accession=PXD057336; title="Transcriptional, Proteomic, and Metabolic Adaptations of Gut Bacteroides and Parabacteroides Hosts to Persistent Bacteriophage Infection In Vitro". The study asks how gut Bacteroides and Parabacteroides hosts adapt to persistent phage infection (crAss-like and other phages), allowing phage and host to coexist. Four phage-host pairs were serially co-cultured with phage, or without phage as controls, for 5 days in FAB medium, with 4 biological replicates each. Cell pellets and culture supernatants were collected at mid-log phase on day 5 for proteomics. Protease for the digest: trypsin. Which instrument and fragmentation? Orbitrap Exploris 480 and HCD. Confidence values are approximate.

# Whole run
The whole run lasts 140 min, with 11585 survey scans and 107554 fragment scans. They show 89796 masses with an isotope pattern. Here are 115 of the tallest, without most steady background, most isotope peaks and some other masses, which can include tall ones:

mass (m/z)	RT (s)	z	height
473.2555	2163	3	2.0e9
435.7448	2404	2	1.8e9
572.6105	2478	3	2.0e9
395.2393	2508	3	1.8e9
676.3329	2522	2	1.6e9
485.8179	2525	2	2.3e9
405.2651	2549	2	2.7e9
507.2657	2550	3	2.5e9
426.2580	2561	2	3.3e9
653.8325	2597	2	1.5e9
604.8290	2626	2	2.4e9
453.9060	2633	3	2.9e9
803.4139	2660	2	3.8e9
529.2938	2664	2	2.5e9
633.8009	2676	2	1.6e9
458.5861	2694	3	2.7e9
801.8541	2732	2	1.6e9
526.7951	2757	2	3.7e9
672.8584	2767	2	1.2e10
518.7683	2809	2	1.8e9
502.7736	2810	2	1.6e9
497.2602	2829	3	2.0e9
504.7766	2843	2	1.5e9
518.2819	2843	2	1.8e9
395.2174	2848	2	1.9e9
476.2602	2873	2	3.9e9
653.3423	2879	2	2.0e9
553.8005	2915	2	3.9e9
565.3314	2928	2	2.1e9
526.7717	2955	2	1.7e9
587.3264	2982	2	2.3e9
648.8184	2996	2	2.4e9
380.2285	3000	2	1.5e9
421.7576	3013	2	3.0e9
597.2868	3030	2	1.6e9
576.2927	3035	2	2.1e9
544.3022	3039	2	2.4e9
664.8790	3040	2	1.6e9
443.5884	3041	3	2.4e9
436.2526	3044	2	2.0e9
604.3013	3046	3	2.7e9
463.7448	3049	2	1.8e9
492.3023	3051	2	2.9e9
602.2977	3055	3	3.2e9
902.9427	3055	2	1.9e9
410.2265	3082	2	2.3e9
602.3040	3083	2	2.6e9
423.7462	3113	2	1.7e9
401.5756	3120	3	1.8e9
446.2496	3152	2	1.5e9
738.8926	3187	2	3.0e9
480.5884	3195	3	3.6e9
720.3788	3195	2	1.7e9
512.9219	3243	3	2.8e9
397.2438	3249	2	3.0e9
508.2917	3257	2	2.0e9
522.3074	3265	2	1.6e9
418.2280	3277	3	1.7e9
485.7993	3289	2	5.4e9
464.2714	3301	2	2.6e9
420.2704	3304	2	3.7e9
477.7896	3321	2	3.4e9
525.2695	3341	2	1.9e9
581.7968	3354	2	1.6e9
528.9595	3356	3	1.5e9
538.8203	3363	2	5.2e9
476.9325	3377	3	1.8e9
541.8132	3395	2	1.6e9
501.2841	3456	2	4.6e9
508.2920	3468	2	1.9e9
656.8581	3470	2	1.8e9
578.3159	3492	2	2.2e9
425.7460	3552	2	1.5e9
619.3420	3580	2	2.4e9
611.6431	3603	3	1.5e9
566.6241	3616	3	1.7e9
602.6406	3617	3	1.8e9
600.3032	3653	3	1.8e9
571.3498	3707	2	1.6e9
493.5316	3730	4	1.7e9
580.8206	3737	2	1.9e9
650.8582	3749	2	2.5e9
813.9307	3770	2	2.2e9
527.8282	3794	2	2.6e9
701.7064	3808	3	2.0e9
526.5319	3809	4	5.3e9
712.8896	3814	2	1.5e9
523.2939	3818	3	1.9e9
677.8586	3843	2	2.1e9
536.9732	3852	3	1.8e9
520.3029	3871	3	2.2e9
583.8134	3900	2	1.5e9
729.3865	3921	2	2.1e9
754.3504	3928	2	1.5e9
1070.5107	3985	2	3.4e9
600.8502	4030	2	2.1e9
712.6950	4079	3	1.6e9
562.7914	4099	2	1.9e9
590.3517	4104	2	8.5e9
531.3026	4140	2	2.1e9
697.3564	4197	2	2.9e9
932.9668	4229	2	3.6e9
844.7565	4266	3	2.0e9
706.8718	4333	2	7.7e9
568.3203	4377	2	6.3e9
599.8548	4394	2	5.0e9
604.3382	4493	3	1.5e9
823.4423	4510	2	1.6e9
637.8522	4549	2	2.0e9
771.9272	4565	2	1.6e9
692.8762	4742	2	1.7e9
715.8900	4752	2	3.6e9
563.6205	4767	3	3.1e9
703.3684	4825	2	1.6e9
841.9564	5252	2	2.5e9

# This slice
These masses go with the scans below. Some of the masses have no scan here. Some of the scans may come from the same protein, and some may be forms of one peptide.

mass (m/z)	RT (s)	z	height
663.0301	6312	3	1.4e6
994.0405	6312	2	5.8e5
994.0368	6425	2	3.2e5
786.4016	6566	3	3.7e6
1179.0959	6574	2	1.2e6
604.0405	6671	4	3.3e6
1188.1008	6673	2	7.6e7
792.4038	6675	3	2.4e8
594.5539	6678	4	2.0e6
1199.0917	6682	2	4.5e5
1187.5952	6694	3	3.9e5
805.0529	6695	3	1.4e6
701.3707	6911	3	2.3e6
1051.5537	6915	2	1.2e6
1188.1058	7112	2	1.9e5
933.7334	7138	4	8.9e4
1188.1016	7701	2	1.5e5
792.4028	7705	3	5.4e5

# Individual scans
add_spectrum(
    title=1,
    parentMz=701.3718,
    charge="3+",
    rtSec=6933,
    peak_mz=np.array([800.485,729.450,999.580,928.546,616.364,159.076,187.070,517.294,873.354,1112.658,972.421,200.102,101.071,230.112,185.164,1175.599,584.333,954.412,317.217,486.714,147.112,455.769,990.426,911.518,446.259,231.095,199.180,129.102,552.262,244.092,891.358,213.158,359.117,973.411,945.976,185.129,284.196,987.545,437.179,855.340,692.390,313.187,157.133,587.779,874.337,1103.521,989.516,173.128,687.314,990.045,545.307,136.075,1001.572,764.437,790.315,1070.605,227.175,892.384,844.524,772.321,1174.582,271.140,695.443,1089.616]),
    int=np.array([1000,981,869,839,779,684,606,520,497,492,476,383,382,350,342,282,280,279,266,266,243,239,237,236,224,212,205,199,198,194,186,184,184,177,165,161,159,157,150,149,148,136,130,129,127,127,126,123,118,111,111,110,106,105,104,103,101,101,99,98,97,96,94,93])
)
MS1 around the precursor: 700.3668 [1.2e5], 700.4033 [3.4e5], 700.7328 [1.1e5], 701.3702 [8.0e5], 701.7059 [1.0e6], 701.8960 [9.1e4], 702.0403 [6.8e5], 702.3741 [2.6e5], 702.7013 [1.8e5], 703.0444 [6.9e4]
Labelled peaks: 101.071 is immonium Q | 129.102 is y(1)-18 | 147.112 is y(1) | 157.133 is int(LA-28) | 159.076 is a(2) | 185.129 is int(LA) | 185.164 is int(VL-28) | 187.070 is b(2) | 200.102 is int(AQ) | 213.158 is int(VL) | 244.092 is b(3) | 271.140 is int(AQA) | 284.196 is int(VLA) | 313.187 is int(LAQ) | 317.217 is y(3) | 359.117 is b(4) | 446.259 is y(4) | 455.769 is y(9)-18^2 | 517.294 is y(5) | 616.364 is y(6) | 729.450 is y(7) | 790.315 is b(9) | 800.485 is y(8) | 873.354 is b(10)-18 | 891.358 is b(10) | 911.518 is y(9)-17 | 928.546 is y(9) | 972.421 is b(11)-18 | 990.426 is b(11) | 999.580 is y(10) | 1103.521 is b(12) | 1112.658 is y(11)
ID: DAGDGTTTATVLAQAIVAEGLK
Assignment confidence: 99%

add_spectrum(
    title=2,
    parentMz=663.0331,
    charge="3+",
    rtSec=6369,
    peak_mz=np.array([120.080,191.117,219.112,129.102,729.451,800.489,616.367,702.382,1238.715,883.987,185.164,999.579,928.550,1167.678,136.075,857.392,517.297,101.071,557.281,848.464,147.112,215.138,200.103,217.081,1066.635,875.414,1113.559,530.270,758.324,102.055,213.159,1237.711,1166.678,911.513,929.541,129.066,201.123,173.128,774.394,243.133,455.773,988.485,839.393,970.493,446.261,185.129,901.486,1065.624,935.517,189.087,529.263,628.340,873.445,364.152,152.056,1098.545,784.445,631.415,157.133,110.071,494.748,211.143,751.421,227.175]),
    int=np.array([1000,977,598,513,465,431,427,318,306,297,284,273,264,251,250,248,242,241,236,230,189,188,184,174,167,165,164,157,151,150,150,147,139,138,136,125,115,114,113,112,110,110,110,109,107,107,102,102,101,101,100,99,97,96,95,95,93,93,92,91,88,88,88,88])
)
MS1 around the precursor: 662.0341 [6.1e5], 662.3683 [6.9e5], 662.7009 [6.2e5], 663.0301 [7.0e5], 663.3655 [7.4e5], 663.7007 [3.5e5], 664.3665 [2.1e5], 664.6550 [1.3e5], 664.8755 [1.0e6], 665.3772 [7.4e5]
Compared with scan 1, the neutral mass is about 115.02 Da lighter. The peaks in common include that scan's y(1), y(4), y(5), y(6), y(7), y(8), y(9) and y(10). Moved by the same mass: scan 1's b(11) to 875.414 (b(10) here), b(12) to 988.485 (b(11) here).
Labelled peaks: 101.071 is a(2) | 102.055 is immonium E | 129.066 is b(2) | 129.102 is y(1)-18 | 147.112 is y(1) | 446.261 is y(4) | 455.773 is y(9)-18^2 | 517.297 is y(5) | 616.367 is y(6) | 729.451 is y(7) | 758.324 is b(9)-18 | 784.445 is y(16)-18^2 | 800.489 is y(8) | 857.392 is b(10)-18 | 875.414 is b(10) | 911.513 is y(9)-17 | 928.550 is y(9) | 970.493 is b(11)-18 | 988.485 is b(11) | 999.579 is y(10)
ID: AGDGTTTATVLAQAIVAEGLK
Assignment confidence: 90%

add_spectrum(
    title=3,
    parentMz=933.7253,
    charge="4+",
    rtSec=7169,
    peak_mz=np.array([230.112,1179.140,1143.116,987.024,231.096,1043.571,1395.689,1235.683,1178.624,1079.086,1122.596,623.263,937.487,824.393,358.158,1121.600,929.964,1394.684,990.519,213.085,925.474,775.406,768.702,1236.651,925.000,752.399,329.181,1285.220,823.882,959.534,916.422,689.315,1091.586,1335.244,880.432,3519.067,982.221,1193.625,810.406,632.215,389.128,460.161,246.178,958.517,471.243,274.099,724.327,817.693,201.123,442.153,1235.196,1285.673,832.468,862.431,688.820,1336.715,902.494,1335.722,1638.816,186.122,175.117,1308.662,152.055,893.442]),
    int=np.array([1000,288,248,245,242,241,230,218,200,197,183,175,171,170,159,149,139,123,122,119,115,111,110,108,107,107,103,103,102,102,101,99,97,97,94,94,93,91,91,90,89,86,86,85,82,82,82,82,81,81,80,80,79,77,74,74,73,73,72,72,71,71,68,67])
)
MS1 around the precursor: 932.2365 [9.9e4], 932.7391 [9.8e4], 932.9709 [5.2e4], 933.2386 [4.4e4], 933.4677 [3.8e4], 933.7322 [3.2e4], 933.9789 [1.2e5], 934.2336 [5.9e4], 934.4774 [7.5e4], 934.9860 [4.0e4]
Labelled peaks: 175.117 is y(1) | 230.112 is int(TAG) | 274.099 is b(3) | 329.181 is int(VTAG) | 389.128 is b(4) | 442.153 is b(5)-18 | 460.161 is b(5) | 632.215 is b(7) | 752.399 is y(14)^2 | 775.406 is y(6) | 862.431 is y(7) | 937.487 is y(18)^2 | 987.024 is y(19)^2 | 990.519 is y(9) | 1043.571 is y(20)^2 | 1079.086 is y(21)^2 | 1091.586 is y(33)^3 | 1143.116 is y(22)^2 | 1178.624 is y(23)^2 | 1235.196 is y(24)^2 | 1285.673 is b(27)^2 | 1335.244 is y(26)^2
ID: TGDDAGDGTTTATVLAQAIVAEGLKNVTAGASPM[+15.9949]DIKR
Assignment confidence: 90%

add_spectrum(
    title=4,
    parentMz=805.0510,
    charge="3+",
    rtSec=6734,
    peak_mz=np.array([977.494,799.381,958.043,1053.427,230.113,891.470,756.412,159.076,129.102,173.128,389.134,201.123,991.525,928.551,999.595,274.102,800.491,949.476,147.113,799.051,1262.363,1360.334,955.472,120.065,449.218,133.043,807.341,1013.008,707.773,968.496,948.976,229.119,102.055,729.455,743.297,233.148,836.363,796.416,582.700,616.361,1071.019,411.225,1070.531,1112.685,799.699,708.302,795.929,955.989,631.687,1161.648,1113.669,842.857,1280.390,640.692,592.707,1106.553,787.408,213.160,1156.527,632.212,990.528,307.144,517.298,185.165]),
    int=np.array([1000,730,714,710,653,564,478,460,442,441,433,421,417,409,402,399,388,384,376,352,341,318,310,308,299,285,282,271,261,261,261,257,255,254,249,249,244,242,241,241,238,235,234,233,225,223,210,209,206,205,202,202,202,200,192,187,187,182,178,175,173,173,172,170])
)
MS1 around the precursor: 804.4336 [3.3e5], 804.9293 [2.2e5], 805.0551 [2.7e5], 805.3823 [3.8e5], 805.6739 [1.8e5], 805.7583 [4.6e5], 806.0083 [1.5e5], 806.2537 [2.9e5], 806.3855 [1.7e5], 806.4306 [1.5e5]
Labelled peaks: no assignments
ID: no reliable match

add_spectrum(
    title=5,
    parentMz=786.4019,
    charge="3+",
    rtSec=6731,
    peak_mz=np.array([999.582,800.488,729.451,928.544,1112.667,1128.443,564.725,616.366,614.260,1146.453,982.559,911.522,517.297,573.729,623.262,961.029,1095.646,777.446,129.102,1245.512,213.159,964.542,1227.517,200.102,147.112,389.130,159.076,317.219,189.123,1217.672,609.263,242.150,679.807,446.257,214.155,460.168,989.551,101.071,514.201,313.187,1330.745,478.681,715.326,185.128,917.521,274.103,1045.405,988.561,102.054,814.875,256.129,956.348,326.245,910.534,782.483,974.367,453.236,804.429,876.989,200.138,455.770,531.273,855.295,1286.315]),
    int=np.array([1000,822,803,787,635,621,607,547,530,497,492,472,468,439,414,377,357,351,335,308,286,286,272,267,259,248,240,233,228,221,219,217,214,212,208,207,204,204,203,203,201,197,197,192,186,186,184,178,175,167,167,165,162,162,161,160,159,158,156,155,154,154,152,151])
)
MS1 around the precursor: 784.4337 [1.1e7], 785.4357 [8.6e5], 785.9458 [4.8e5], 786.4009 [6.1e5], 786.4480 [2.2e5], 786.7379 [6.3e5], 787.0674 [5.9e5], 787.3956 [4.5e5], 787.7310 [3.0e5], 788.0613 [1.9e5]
Labelled peaks: 101.071 is immonium Q | 102.054 is immonium E | 129.102 is y(1)-18 | 147.112 is y(1) | 159.076 is b(2) | 185.128 is int(LA) | 200.102 is int(AQ) | 213.159 is int(VL) | 274.103 is b(3) | 313.187 is int(LAQ) | 317.219 is y(3) | 389.130 is b(4) | 446.257 is y(4) | 455.770 is y(9)-18^2 | 460.168 is b(5) | 517.297 is y(5) | 616.366 is y(6) | 729.451 is y(7) | 782.483 is y(8)-18 | 800.488 is y(8) | 910.534 is y(9)-18 | 911.522 is y(9)-17 | 928.544 is y(9) | 974.367 is b(11) | 982.559 is y(10)-17 | 999.582 is y(10) | 1045.405 is b(12) | 1095.646 is y(11)-17 | 1112.667 is y(11) | 1128.443 is b(13)-18 | 1146.453 is b(13) | 1227.517 is b(14)-18 | 1245.512 is b(14)
ID: TGDDAGD[-18.0106]GTTTATVLAQAIVAEGLK
Assignment confidence: 20%
Alternative assignments: TGDDAGDGT[-18.0106]TTATVLAQAIVAEGLK (20%); TGDDAGDGTT[-18.0106]TATVLAQAIVAEGLK (20%); TGDDAGDGTTT[-18.0106]ATVLAQAIVAEGLK (15%)
The peaks do not settle the modification site.

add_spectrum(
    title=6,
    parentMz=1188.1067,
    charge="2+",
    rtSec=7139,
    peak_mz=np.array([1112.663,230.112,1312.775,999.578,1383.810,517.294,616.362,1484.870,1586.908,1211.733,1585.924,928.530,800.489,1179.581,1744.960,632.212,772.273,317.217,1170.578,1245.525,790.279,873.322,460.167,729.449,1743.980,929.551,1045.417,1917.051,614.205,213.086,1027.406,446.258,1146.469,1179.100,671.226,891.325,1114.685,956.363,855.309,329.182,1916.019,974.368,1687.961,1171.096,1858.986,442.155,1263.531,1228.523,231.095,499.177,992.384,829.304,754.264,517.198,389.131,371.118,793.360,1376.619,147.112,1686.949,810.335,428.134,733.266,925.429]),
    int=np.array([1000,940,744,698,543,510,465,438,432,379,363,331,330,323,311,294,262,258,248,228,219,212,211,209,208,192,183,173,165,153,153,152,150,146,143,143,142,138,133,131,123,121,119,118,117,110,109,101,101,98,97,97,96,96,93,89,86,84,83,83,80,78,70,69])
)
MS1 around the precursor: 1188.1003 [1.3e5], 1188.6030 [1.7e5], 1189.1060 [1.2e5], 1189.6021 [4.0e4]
Compared with scan 1, this peptide measures about 273.11 Da heavier. The peaks in common include scan 1's y(4), y(5), y(6), y(7), y(8), y(9), y(10) and y(11). Shifted by that mass: scan 1's b(2) to 460.167 (b(5) here), b(4) to 632.212 (b(7) here), b(11) to 1263.531 (b(14) here), b(12) to 1376.619 (b(15) here).
Labelled peaks: 147.112 is y(1) | 317.217 is y(3) | 371.118 is b(4)-18 | 389.131 is b(4) | 442.155 is b(5)-18 | 446.258 is y(4) | 460.167 is b(5) | 499.177 is b(6)-18 | 517.294 is y(5) | 614.205 is b(7)-18 | 616.362 is y(6) | 632.212 is b(7) | 671.226 is b(8)-18 | 729.449 is y(7) | 772.273 is b(9)-18 | 790.279 is b(9) | 800.489 is y(8) | 873.322 is b(10)-18 | 891.325 is b(10) | 928.530 is y(9) | 974.368 is b(11)-18 | 992.384 is b(11) | 999.578 is y(10) | 1045.417 is b(12)-18 | 1112.663 is y(11) | 1146.469 is b(13)-18 | 1179.100 is parent-18^2 | 1179.581 is parent-17^2 | 1211.733 is y(12) | 1245.525 is b(14)-18 | 1263.531 is b(14) | 1312.775 is y(13) | 1376.619 is b(15) | 1383.810 is y(14) | 1484.870 is y(15) | 1585.924 is y(16) | 1686.949 is y(17) | 1687.961 is y(17) isotope | 1743.980 is y(18) | 1858.986 is y(19) | 1916.019 is y(20)
ID: TGDDAGDGTTTATVLAQAIVAEGLK
Assignment confidence: 90%

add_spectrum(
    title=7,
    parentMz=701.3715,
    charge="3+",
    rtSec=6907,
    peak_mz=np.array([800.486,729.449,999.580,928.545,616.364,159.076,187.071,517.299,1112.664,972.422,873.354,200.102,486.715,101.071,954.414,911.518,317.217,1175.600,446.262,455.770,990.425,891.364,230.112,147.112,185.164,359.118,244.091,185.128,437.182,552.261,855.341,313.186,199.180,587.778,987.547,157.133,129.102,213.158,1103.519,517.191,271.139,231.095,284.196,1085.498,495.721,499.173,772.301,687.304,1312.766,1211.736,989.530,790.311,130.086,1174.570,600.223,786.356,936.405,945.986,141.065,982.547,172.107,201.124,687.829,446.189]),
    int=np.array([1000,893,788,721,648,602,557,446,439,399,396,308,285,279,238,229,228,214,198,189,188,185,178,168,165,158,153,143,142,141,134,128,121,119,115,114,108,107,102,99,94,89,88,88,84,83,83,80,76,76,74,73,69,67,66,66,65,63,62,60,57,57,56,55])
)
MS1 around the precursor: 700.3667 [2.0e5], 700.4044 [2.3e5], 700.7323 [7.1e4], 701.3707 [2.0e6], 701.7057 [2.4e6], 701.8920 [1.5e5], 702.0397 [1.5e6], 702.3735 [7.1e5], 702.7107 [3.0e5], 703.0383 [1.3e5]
Same precursor as scan 1 and at about the same time. Recurring here: scan 1's y(4), y(5), y(6), y(7), y(8), y(9), y(10) and y(11).
Labelled peaks: 101.071 is immonium Q | 129.102 is y(1)-18 | 130.086 is y(1)-17 | 147.112 is y(1) | 157.133 is int(LA-28) | 159.076 is a(2) | 172.107 is int(AQ-28) | 185.128 is int(LA) | 185.164 is int(VL-28) | 187.071 is b(2) | 200.102 is int(AQ) | 201.124 is int(TV) | 213.158 is int(VL) | 244.091 is b(3) | 271.139 is int(AQA) | 284.196 is int(VLA) | 313.186 is int(LAQ) | 317.217 is y(3) | 359.118 is b(4) | 446.262 is y(4) | 455.770 is y(9)-18^2 | 499.173 is b(6)-18 | 517.191 is b(6) | 517.299 is y(5) | 600.223 is b(7)-18 | 616.364 is y(6) | 729.449 is y(7) | 772.301 is b(9)-18 | 790.311 is b(9) | 800.486 is y(8) | 873.354 is b(10)-18 | 891.364 is b(10) | 911.518 is y(9)-17 | 928.545 is y(9) | 972.422 is b(11)-18 | 982.547 is y(10)-17 | 990.425 is b(11) | 999.580 is y(10) | 1085.498 is b(12)-18 | 1103.519 is b(12) | 1112.664 is y(11) | 1174.570 is b(13) | 1211.736 is y(12) | 1312.766 is y(13)
ID: DAGDGTTTATVLAQAIVAEGLK
Assignment confidence: 99%

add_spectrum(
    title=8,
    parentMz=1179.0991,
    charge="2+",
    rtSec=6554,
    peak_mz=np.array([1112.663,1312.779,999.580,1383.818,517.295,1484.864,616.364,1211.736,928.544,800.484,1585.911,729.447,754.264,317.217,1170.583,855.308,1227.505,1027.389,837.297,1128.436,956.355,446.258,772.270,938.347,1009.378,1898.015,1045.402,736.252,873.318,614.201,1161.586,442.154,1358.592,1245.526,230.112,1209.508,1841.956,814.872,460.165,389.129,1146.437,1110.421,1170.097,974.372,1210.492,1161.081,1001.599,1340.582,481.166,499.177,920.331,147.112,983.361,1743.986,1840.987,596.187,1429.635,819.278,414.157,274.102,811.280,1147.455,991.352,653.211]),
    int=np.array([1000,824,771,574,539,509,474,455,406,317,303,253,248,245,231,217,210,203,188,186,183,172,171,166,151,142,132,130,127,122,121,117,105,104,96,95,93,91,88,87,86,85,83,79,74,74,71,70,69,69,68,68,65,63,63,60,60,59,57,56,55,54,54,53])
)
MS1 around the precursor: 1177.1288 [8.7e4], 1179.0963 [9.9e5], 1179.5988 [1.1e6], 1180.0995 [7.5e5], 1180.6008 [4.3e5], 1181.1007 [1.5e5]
Relative to scan 6, this peptide measures about 18.02 Da lighter. Shared peaks include scan 6's y(10), y(11), y(12), y(13), y(14), y(15), y(16) and y(18). Moved by the same mass: that scan's b(7) to 614.201, b(9) to 772.270, b(10) to 873.318, b(11) to 974.372, b(14) to 1245.526.
Labelled peaks: 147.112 is y(1) | 274.102 is b(3) | 317.217 is y(3) | 389.129 is b(4) | 442.154 is b(5)-18 | 446.258 is y(4) | 460.165 is b(5) | 499.177 is b(6)-18 | 517.295 is y(5) | 596.187 is b(7)-18 | 614.201 is b(7) | 616.364 is y(6) | 653.211 is b(8)-18 | 729.447 is y(7) | 754.264 is b(9)-18 | 772.270 is b(9) | 800.484 is y(8) | 855.308 is b(10)-18 | 873.318 is b(10) | 928.544 is y(9) | 956.355 is b(11)-18 | 974.372 is b(11) | 999.580 is y(10) | 1027.389 is b(12)-18 | 1045.402 is b(12) | 1112.663 is y(11) | 1128.436 is b(13)-18 | 1146.437 is b(13) | 1170.097 is parent-18^2 | 1170.583 is parent-17^2 | 1211.736 is y(12) | 1227.505 is b(14)-18 | 1245.526 is b(14) | 1312.779 is y(13) | 1340.582 is b(15)-18 | 1358.592 is b(15) | 1383.818 is y(14) | 1429.635 is b(16) | 1484.864 is y(15) | 1585.911 is y(16) | 1743.986 is y(18) | 1840.987 is y(19) | 1898.015 is y(20)
ID: TGDDAGD[-18.0106]GTTTATVLAQAIVAEGLK
Assignment confidence: 80%

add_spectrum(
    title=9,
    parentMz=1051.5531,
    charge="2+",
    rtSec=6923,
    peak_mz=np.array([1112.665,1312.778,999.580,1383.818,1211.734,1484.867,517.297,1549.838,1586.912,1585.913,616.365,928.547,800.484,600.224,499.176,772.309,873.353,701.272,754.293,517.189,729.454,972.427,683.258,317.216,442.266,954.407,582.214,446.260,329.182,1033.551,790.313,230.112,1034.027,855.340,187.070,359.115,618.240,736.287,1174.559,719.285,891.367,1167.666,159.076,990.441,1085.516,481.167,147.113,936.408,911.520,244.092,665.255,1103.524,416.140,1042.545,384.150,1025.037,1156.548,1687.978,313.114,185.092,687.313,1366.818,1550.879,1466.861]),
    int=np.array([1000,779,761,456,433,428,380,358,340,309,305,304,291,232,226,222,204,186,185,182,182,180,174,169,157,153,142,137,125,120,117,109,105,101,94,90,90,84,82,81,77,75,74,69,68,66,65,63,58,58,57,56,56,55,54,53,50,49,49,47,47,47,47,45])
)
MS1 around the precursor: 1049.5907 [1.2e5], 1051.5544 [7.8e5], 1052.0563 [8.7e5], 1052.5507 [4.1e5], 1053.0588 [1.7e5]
Same neutral mass as scan 7, in a different charge state and at about the same time. Shared peaks include scan 7's y(6), y(7), y(8), y(9), y(10), y(11), y(12) and y(13).
Labelled peaks: 147.113 is y(1) | 159.076 is a(2) | 187.070 is b(2) | 244.092 is b(3) | 317.216 is y(3) | 359.115 is b(4) | 416.140 is b(5) | 446.260 is y(4) | 499.176 is b(6)-18 | 517.189 is b(6) | 517.297 is y(5) | 600.224 is b(7)-18 | 616.365 is y(6) | 618.240 is b(7) | 701.272 is b(8)-18 | 719.285 is b(8) | 729.454 is y(7) | 772.309 is b(9)-18 | 790.313 is b(9) | 800.484 is y(8) | 873.353 is b(10)-18 | 891.367 is b(10) | 911.520 is y(9)-17 | 928.547 is y(9) | 972.427 is b(11)-18 | 990.441 is b(11) | 999.580 is y(10) | 1042.545 is parent-18^2 | 1085.516 is b(12)-18 | 1103.524 is b(12) | 1112.665 is y(11) | 1156.548 is b(13)-18 | 1174.559 is b(13) | 1211.734 is y(12) | 1312.778 is y(13) | 1383.818 is y(14) | 1466.861 is y(15)-18 | 1484.867 is y(15) | 1585.913 is y(16) | 1586.912 is y(16) isotope
ID: DAGDGTTTATVLAQAIVAEGLK
Assignment confidence: 99%

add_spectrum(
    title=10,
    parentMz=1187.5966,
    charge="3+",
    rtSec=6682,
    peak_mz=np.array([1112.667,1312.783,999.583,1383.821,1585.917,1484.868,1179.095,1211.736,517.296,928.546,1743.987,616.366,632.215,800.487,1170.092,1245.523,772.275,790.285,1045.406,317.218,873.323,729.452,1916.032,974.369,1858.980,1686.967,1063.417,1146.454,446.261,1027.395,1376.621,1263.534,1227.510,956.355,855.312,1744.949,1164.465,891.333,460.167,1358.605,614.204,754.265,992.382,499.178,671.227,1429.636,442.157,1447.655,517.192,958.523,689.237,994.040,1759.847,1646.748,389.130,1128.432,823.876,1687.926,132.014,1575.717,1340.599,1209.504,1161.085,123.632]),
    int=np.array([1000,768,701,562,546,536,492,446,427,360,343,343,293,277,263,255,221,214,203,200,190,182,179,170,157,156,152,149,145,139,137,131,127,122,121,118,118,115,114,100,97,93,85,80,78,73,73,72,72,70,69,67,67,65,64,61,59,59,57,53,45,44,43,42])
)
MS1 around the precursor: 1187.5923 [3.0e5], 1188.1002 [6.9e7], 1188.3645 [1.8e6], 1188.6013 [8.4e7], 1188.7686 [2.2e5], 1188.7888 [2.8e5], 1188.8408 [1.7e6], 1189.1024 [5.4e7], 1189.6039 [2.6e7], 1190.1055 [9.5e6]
Labelled peaks: 389.130 is b(4) | 442.157 is b(5)-18 | 460.167 is b(5) | 499.178 is b(6)-18 | 517.192 is b(6) | 614.204 is b(7)-18 | 632.215 is b(7) | 671.227 is b(8)-18 | 689.237 is b(8) | 772.275 is b(9)-18 | 790.285 is b(9) | 873.323 is b(10)-18 | 891.333 is b(10) | 974.369 is b(11)-18 | 992.382 is b(11) | 1045.406 is b(12)-18 | 1063.417 is b(12) | 1146.454 is b(13)-18 | 1164.465 is b(13) | 1170.092 is b(25)-18^2 | 1179.095 is b(25)^2 | 1245.523 is b(14)-18 | 1263.534 is b(14) | 1358.605 is b(15)-18 | 1376.621 is b(15) | 1429.636 is b(16)-18 | 1447.655 is b(16) | 1575.717 is b(17) | 1646.748 is b(18) | 1759.847 is b(19)
ID: TGDDAGDGTTTATVLAQAIVAEGLKNVTAGASPMDIK via the M+1 peak
Assignment confidence: 75%
Alternative assignments: TGDDAGDGTTTATVLAQAIVAEGLKN[+0.9840]VTAGASPMDIK (15%)
Either deamidation, or the instrument picked a heavier isotope.

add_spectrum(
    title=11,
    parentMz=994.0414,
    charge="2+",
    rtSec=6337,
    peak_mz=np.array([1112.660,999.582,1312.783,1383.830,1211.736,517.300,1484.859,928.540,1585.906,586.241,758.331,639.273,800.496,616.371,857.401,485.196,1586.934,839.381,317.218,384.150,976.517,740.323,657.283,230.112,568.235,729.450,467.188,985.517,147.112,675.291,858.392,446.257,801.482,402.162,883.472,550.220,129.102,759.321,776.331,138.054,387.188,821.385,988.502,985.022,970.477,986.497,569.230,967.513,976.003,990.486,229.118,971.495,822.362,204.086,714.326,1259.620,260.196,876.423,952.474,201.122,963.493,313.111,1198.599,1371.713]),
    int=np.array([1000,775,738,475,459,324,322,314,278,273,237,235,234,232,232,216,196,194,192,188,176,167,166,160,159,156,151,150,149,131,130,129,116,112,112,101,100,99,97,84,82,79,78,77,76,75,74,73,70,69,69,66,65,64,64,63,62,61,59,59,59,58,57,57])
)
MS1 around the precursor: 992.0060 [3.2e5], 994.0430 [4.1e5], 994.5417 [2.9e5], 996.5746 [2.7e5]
Same neutral mass as scan 2, at another charge. Shared peaks include scan 2's y(1), y(4), y(5), y(6), y(7), y(8), y(9) and y(10).
Labelled peaks: 129.102 is y(1)-18 | 147.112 is y(1) | 201.122 is int(TV) | 260.196 is y(2) | 317.218 is y(3) | 384.150 is b(5)-18 | 402.162 is b(5) | 446.257 is y(4) | 485.196 is b(6)-18 | 517.300 is y(5) | 586.241 is b(7)-18 | 616.371 is y(6) | 657.283 is b(8)-18 | 675.291 is b(8) | 729.450 is y(7) | 758.331 is b(9)-18 | 776.331 is b(9) | 800.496 is y(8) | 857.401 is b(10)-18 | 928.540 is y(9) | 970.477 is b(11)-18 | 985.022 is parent-18^2 | 985.517 is parent-17^2 | 988.502 is b(11) | 999.582 is y(10) | 1112.660 is y(11) | 1211.736 is y(12) | 1312.783 is y(13) | 1371.713 is b(15) | 1383.830 is y(14) | 1484.859 is y(15) | 1585.906 is y(16)
ID: AGDGTTTATVLAQAIVAEGLK
Assignment confidence: 99%

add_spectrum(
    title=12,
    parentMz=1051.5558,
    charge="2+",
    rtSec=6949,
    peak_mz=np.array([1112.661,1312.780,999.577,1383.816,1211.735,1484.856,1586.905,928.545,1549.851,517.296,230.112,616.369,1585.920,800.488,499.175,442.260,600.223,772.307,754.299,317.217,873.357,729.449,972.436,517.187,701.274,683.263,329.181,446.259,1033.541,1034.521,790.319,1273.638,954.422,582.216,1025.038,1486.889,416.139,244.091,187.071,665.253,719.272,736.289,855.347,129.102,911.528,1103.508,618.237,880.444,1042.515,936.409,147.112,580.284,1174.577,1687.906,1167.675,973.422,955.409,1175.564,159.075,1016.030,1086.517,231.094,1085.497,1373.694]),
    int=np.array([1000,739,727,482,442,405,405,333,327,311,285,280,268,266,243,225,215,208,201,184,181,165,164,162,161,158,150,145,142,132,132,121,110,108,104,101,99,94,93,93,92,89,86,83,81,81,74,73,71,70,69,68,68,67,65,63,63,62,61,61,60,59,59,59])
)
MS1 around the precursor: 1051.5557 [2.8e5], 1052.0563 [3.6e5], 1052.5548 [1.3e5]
Same neutral mass as scan 1, at another charge and at about the same time. The peaks in common include scan 1's y(4), y(5), y(6), y(7), y(8), y(9), y(10) and y(11).
Labelled peaks: 129.102 is y(1)-18 | 147.112 is y(1) | 159.075 is a(2) | 187.071 is b(2) | 244.091 is b(3) | 317.217 is y(3) | 416.139 is b(5) | 446.259 is y(4) | 499.175 is b(6)-18 | 517.187 is b(6) | 517.296 is y(5) | 600.223 is b(7)-18 | 616.369 is y(6) | 618.237 is b(7) | 701.274 is b(8)-18 | 719.272 is b(8) | 729.449 is y(7) | 772.307 is b(9)-18 | 790.319 is b(9) | 800.488 is y(8) | 873.357 is b(10)-18 | 911.528 is y(9)-17 | 928.545 is y(9) | 972.436 is b(11)-18 | 999.577 is y(10) | 1085.497 is b(12)-18 | 1103.508 is b(12) | 1112.661 is y(11) | 1211.735 is y(12) | 1312.780 is y(13) | 1383.816 is y(14) | 1484.856 is y(15) | 1585.920 is y(16)
ID: DAGDGTTTATVLAQAIVAEGLK
Assignment confidence: 99%

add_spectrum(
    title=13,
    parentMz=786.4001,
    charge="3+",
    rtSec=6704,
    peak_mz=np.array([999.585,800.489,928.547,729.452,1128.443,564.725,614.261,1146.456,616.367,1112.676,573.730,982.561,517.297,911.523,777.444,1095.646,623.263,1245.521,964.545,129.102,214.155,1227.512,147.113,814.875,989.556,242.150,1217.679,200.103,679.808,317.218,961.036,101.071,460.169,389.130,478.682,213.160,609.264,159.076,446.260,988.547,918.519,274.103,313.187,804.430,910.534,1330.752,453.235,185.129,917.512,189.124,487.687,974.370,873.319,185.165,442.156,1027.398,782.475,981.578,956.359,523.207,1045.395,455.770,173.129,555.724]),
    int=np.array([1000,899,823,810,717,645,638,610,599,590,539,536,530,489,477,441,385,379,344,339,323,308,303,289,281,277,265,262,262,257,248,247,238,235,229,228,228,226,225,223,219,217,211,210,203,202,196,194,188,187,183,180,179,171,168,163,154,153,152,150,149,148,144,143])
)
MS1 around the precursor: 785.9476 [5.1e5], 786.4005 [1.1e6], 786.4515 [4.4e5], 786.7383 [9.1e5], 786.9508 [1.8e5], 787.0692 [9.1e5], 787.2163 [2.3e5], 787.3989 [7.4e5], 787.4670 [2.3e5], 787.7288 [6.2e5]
Labelled peaks: 101.071 is immonium Q | 129.102 is y(1)-18 | 147.113 is y(1) | 159.076 is b(2) | 185.129 is int(LA) | 185.165 is int(VL-28) | 200.103 is int(AQ) | 213.160 is int(VL) | 274.103 is b(3) | 313.187 is int(LAQ) | 317.218 is y(3) | 389.130 is b(4) | 442.156 is b(5)-18 | 446.260 is y(4) | 455.770 is y(9)-18^2 | 460.169 is b(5) | 517.297 is y(5) | 616.367 is y(6) | 729.452 is y(7) | 782.475 is y(8)-18 | 800.489 is y(8) | 873.319 is b(10)-18 | 910.534 is y(9)-18 | 911.523 is y(9)-17 | 928.547 is y(9) | 956.359 is b(11)-18 | 974.370 is b(11) | 981.578 is y(10)-18 | 982.561 is y(10)-17 | 999.585 is y(10) | 1027.398 is b(12)-18 | 1095.646 is y(11)-17 | 1112.676 is y(11) | 1128.443 is b(13)-18 | 1146.456 is b(13) | 1227.512 is b(14)-18 | 1245.521 is b(14)
ID: TGDDAGDGTTT[-18.0106]ATVLAQAIVAEGLK
Assignment confidence: 30%
Alternative assignments: TGDDAGD[-18.0106]GTTTATVLAQAIVAEGLK (20%); TGDDAGDGT[-18.0106]TTATVLAQAIVAEGLK (20%); TGDDAGDGTT[-18.0106]TATVLAQAIVAEGLK (20%)
The peaks do not settle the modification site.

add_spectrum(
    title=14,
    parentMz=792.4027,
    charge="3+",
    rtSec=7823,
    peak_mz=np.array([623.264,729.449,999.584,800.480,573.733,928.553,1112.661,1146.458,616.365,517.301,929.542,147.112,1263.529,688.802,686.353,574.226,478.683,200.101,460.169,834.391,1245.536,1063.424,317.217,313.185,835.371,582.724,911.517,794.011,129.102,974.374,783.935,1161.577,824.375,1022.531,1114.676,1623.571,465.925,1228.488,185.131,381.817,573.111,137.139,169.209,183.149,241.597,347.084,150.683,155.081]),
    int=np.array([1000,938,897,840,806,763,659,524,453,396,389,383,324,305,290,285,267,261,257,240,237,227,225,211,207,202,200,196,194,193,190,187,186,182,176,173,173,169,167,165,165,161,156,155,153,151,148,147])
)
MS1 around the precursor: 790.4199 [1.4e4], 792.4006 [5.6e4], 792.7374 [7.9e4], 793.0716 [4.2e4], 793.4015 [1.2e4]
The same neutral mass as scan 6, at another charge, but 11 min later. Recurring here: scan 6's y(1), y(3), y(5), y(6), y(7), y(8), y(10) and y(11).
Labelled peaks: 129.102 is y(1)-18 | 147.112 is y(1) | 200.101 is int(AQ) | 313.185 is int(LAQ) | 317.217 is y(3) | 460.169 is b(5) | 517.301 is y(5) | 616.365 is y(6) | 729.449 is y(7) | 800.480 is y(8) | 911.517 is y(9)-17 | 928.553 is y(9) | 974.374 is b(11)-18 | 999.584 is y(10) | 1063.424 is b(12) | 1112.661 is y(11) | 1146.458 is b(13)-18 | 1245.536 is b(14)-18 | 1263.529 is b(14)
ID: TGDDAGDGTTTATVLAQAIVAEGLK
Assignment confidence: 90%

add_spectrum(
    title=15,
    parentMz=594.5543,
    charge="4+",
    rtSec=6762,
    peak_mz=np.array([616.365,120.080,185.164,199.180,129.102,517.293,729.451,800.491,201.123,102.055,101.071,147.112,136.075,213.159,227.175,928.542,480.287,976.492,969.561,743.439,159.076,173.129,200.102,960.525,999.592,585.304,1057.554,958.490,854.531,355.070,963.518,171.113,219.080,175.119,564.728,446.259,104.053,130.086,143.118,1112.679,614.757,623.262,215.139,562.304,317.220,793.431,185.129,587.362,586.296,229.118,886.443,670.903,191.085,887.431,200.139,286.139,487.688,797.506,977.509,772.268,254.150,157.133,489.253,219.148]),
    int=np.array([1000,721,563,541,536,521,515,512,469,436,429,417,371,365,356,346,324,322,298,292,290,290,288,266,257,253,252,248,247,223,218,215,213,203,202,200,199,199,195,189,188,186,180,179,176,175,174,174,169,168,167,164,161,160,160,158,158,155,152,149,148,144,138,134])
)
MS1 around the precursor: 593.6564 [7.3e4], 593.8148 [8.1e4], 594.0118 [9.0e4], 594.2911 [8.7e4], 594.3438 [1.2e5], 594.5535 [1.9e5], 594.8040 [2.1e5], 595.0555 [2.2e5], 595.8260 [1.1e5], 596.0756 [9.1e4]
Same neutral mass as scan 14, in a different charge state, but 18 min earlier. The peaks in common include that scan's y(3), y(5), y(6), y(7), y(8), y(9), y(10) and y(11).
Labelled peaks: 101.071 is immonium Q | 102.055 is immonium E | 129.102 is y(1)-18 | 130.086 is y(1)-17 | 147.112 is y(1) | 159.076 is b(2) | 317.220 is y(3) | 446.259 is y(4) | 517.293 is y(5) | 616.365 is y(6) | 729.451 is y(7) | 772.268 is b(9)-18 | 800.491 is y(8) | 928.542 is y(9) | 999.592 is y(10) | 1112.679 is y(11)
ID: TGDDAGDGTTTATVLAQAIVAEGLK
Assignment confidence: 90%

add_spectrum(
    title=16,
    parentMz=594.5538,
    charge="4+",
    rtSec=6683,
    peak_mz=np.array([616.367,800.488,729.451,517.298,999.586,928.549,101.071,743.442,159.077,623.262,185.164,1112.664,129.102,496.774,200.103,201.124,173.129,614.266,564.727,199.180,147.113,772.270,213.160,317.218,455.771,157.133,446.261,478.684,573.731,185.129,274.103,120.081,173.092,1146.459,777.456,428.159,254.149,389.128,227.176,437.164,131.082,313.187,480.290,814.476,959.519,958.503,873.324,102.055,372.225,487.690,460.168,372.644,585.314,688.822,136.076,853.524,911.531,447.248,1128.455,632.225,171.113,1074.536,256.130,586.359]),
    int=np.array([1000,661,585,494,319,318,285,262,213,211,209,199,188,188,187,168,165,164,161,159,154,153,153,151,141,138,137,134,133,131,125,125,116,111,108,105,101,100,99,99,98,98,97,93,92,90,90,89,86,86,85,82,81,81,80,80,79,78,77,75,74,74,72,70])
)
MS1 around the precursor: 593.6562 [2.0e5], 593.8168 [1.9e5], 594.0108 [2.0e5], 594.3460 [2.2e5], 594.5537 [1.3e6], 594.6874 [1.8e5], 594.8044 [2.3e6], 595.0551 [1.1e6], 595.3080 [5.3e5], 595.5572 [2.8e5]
The same neutral mass as scan 14, at another charge, but 19 min earlier. The peaks in common include that scan's y(3), y(5), y(6), y(7), y(8), y(9), y(10) and y(11).
Labelled peaks: 101.071 is immonium Q | 102.055 is immonium E | 129.102 is y(1)-18 | 131.082 is a(2) | 147.113 is y(1) | 157.133 is int(LA-28) | 159.077 is b(2) | 171.113 is int(VA) | 173.092 is int(TA) | 173.129 is int(TV-28) | 185.129 is int(LA) | 185.164 is int(VL-28) | 200.103 is int(AQ) | 201.124 is int(TV) | 213.160 is int(VL) | 274.103 is b(3) | 313.187 is int(LAQ) | 317.218 is y(3) | 389.128 is b(4) | 446.261 is y(4) | 455.771 is y(9)-18^2 | 460.168 is b(5) | 517.298 is y(5) | 616.367 is y(6) | 729.451 is y(7) | 772.270 is b(9)-18 | 800.488 is y(8) | 873.324 is b(10)-18 | 928.549 is y(9) | 999.586 is y(10) | 1112.664 is y(11) | 1146.459 is b(13)-18
ID: TGDDAGDGTTTATVLAQAIVAEGLK
Assignment confidence: 99%

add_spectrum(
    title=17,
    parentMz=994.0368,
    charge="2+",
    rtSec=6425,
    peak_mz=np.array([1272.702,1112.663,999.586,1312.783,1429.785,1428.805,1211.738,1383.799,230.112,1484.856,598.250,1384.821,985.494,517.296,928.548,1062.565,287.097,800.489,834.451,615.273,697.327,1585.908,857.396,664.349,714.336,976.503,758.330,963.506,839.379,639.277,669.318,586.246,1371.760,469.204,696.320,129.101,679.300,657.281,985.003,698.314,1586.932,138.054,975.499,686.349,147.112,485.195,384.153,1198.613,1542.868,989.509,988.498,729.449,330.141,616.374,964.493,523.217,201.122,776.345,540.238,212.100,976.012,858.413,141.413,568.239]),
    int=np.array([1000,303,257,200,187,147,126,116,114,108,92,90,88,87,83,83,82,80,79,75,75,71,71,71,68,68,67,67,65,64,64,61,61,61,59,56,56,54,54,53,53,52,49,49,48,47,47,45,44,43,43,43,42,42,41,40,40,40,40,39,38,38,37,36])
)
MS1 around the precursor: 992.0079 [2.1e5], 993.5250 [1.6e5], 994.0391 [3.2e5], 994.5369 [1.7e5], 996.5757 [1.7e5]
The same precursor as scan 11. The peaks in common include that scan's y(9), y(10), y(11), y(12), y(13), y(14), y(15) and y(16).
Labelled peaks: 129.101 is y(1)-18 | 147.112 is y(1) | 384.153 is b(5)-18 | 485.195 is b(6)-18 | 517.296 is y(5) | 586.246 is b(7)-18 | 616.374 is y(6) | 657.281 is b(8)-18 | 729.449 is y(7) | 758.330 is b(9)-18 | 776.345 is b(9) | 800.489 is y(8) | 857.396 is b(10)-18 | 928.548 is y(9) | 988.498 is b(11) | 989.509 is b(11) isotope | 999.586 is y(10) | 1112.663 is y(11) | 1211.738 is y(12) | 1312.783 is y(13) | 1383.799 is y(14) | 1484.856 is y(15) | 1585.908 is y(16)
ID: AGDGTTTATVLAQAIVAEGLK
Assignment confidence: 99%

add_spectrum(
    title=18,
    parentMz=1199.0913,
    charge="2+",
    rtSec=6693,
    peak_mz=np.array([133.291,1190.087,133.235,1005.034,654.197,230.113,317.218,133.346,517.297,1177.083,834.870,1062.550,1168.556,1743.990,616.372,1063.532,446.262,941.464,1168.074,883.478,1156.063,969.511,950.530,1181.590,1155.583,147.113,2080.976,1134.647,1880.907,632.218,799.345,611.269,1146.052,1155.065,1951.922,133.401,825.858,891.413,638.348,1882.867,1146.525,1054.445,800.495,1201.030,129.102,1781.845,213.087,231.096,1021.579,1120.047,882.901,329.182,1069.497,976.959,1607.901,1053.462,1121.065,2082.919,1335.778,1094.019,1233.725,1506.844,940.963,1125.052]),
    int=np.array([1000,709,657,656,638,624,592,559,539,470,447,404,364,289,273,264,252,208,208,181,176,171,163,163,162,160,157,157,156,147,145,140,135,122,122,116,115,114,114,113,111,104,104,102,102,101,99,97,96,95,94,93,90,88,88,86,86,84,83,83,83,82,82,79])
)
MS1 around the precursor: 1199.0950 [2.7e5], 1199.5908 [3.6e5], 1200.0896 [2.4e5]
Labelled peaks: no assignments
ID: none found

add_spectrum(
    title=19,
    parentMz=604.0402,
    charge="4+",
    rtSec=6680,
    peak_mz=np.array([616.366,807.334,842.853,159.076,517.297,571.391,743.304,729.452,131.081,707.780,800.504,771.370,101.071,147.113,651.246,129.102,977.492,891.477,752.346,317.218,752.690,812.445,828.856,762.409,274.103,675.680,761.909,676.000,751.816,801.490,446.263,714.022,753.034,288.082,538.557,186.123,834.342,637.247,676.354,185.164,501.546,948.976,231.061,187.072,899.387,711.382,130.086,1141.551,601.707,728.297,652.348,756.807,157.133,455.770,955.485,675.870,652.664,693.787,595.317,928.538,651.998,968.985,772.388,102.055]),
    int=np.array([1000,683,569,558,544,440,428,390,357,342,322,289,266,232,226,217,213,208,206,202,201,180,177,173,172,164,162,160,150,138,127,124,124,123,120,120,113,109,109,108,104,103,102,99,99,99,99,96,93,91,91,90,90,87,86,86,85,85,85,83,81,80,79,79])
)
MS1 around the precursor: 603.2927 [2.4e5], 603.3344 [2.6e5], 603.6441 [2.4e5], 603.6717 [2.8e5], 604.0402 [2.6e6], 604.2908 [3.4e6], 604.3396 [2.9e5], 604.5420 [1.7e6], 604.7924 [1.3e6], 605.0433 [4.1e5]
Labelled peaks: no assignments
ID: unassigned

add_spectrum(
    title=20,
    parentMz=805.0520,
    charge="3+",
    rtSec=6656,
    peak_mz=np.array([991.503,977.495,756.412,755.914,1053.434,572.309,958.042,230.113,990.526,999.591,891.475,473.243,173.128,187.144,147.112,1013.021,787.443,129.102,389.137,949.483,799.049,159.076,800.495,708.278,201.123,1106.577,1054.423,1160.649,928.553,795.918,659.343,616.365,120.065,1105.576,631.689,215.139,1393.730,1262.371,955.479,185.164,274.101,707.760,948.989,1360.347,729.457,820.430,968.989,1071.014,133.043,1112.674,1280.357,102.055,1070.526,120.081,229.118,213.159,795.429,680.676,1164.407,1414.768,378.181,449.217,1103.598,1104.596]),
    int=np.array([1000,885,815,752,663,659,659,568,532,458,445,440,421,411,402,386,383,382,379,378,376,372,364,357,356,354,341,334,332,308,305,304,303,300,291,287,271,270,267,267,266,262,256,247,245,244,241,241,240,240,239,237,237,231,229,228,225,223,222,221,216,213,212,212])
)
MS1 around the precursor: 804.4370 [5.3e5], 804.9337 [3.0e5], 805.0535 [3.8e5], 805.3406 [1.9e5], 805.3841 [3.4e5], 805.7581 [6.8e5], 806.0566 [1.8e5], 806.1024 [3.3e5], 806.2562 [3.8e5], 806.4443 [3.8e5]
Compared with scan 6, this peptide measures about 37.94 Da heavier. Shared peaks include that scan's b(4), y(1), y(6), y(7), y(8), y(10) and y(11).
Labelled peaks: 102.055 is immonium E | 129.102 is y(1)-18 | 147.112 is y(1) | 159.076 is b(2) | 274.101 is b(3) | 389.137 is b(4) | 616.365 is y(6) | 729.457 is y(7) | 799.049 is parent-18^3 | 800.495 is y(8) | 928.553 is y(9) | 948.989 is y(19)^2 | 949.483 is y(19)^2 isotope | 968.989 is y(20)-17^2 | 977.495 is y(20)^2 | 999.591 is y(10) | 1013.021 is y(21)^2 | 1070.526 is y(22)^2 | 1112.674 is y(11)
ID: TGDDAGDGTTTATVLAQAIVAEGLK + a calcium ion in place of two protons (+37.947 Da) (site open)
Assignment confidence: 90%

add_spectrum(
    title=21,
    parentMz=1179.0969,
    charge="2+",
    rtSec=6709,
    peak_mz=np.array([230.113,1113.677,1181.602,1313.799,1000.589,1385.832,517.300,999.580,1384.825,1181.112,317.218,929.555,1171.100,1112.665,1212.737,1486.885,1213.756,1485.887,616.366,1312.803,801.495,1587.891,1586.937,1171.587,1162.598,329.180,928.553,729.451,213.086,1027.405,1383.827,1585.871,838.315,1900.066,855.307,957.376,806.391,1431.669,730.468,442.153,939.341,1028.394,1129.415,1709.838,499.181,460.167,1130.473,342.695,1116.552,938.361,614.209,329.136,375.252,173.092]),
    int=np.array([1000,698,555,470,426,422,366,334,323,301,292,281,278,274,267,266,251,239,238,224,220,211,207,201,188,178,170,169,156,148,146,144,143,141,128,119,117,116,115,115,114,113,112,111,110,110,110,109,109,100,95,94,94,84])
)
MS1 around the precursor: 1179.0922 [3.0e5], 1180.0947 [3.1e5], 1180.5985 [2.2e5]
Labelled peaks: 317.218 is y(3) | 442.153 is b(5)-18 | 460.167 is b(5) | 499.181 is b(6)-18 | 517.300 is y(5) | 614.209 is b(7) | 616.366 is y(6) | 729.451 is y(7) | 855.307 is b(10)-18 | 928.553 is y(9) | 999.580 is y(10) | 1027.405 is b(12)-18 | 1112.665 is y(11) | 1312.803 is y(13) | 1383.827 is y(14)
ID: TGDDAGD[-18.0106]GTTTATVLAQAIVAEGLK
Assignment confidence: 30%
Alternative assignments: TGDDAGDGTT[-18.0106]TATVLAQAIVAEGLK (15%); TGDDAGDGT[-18.0106]TTATVLAQAIVAEGLK (15%); TGDDAGDGTTT[-18.0106]ATVLAQAIVAEGLK (5%)
The peaks do not settle the modification site.

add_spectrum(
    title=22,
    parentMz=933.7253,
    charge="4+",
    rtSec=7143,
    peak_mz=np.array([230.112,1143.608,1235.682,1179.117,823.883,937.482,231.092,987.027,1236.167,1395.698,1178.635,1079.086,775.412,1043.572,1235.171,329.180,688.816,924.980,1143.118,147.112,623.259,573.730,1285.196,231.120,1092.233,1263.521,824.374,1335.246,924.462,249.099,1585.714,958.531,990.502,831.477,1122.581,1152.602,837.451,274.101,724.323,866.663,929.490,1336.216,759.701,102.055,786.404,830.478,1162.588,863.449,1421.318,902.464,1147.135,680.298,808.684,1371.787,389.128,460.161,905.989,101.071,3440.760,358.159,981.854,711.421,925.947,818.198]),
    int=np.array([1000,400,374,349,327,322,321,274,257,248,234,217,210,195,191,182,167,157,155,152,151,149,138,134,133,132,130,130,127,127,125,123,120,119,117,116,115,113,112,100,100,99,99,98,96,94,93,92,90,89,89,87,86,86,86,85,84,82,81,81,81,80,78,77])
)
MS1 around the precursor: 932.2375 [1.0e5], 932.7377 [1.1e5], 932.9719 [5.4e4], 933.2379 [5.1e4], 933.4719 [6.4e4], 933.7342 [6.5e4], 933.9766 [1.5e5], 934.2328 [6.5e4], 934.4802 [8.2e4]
Same precursor as scan 3 and at about the same time. The peaks in common include scan 3's y(18)^2, y(19)^2, y(20)^2, y(21)^2, y(22)^2, y(23)^2, y(24)^2 and y(26)^2.
Labelled peaks: 101.071 is immonium Q | 102.055 is immonium E | 230.112 is int(TAG) | 274.101 is b(3) | 329.180 is int(VTAG) | 389.128 is b(4) | 460.161 is b(5) | 775.412 is y(6) | 837.451 is y(16)^2 | 937.482 is y(18)^2 | 987.027 is y(19)^2 | 990.502 is y(9) | 1043.572 is y(20)^2 | 1079.086 is y(21)^2 | 1143.118 is y(22)^2 | 1162.588 is y(11) | 1178.635 is y(23)^2 | 1179.117 is b(25)^2 | 1235.171 is y(24)^2 | 1235.682 is y(24)^2 isotope | 1263.521 is b(14) | 1335.246 is y(26)^2 | 3440.760 is y(35)-18
ID: TGDDAGDGTTTATVLAQAIVAEGLKNVTAGASPM[+15.9949]DIKR
Assignment confidence: 90%

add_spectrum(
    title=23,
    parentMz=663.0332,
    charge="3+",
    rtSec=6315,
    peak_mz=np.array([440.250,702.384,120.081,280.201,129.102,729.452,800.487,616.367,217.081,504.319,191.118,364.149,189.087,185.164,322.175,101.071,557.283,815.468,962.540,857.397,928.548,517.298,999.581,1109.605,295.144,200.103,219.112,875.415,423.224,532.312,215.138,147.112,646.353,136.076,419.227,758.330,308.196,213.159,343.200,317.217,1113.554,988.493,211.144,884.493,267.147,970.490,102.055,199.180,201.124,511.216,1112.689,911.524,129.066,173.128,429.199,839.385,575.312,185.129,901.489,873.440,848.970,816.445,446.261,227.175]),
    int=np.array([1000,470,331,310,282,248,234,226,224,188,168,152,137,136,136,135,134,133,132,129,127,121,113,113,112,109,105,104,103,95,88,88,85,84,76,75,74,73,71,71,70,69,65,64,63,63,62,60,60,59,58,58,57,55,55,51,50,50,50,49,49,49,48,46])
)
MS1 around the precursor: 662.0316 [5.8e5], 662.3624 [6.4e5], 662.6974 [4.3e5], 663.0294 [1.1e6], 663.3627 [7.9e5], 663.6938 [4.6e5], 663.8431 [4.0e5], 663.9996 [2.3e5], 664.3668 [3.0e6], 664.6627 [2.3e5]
The same precursor as scan 2. The peaks in common include scan 2's y(1), y(4), y(5), y(6), y(7), y(8), y(9) and y(10).
Labelled peaks: 101.071 is a(2) | 102.055 is immonium E | 129.066 is b(2) | 129.102 is y(1)-18 | 147.112 is y(1) | 317.217 is y(3) | 446.261 is y(4) | 517.298 is y(5) | 616.367 is y(6) | 729.452 is y(7) | 758.330 is b(9)-18 | 800.487 is y(8) | 857.397 is b(10)-18 | 875.415 is b(10) | 911.524 is y(9)-17 | 928.548 is y(9) | 970.490 is b(11)-18 | 988.493 is b(11) | 999.581 is y(10)
ID: AGDGTTTATVLAQAIVAEGLK
Assignment confidence: 90%

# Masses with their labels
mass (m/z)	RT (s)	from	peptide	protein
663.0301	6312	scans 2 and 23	AGDGTTTATVLAQAIVAEGLK	groL
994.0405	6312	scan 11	AGDGTTTATVLAQAIVAEGLK	groL
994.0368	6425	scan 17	AGDGTTTATVLAQAIVAEGLK	groL
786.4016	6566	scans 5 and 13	TGDDAGDGTTT[-18.0106]ATVLAQAIVAEGLK (site uncertain)	groL
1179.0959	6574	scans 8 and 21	TGDDAGD[-18.0106]GTTTATVLAQAIVAEGLK (uncertain)	groL, if the peptide is right
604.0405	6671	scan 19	not assigned	-
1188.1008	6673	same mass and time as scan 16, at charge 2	TGDDAGDGTTTATVLAQAIVAEGLK	groL
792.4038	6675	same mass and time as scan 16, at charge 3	TGDDAGDGTTTATVLAQAIVAEGLK	groL
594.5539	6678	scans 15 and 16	TGDDAGDGTTTATVLAQAIVAEGLK	groL
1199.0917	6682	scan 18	not assigned	-
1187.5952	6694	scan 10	TGDDAGDGTTTATVLAQAIVAEGLKNVTAGASPMDIK via the M+1 peak (uncertain)	groL
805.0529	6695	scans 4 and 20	TGDDAGDGTTTATVLAQAIVAEGLK and a calcium ion in place of two protons (+37.947 Da), position not fixed by the fragments	groL
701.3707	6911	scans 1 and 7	DAGDGTTTATVLAQAIVAEGLK	groL
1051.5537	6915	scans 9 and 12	DAGDGTTTATVLAQAIVAEGLK	groL
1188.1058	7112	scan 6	TGDDAGDGTTTATVLAQAIVAEGLK	groL
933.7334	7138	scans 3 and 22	TGDDAGDGTTTATVLAQAIVAEGLKNVTAGASPM[+15.9949]DIKR	groL
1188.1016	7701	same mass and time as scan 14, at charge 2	TGDDAGDGTTTATVLAQAIVAEGLK	groL
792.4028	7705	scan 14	TGDDAGDGTTTATVLAQAIVAEGLK	groL

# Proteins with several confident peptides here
- Scans 1, 2, 3, 6, 7, 9, 10, 11, 12, 13, 14, 15, 16, 17, 20, 22 and 23: 5 peptides of Chaperonin GroEL (groL, A0A139LU47, Bacteroides intestinalis). These scans cover residues 80-117 of its 545 residues. Scans 5, 8 and 21 may belong here too.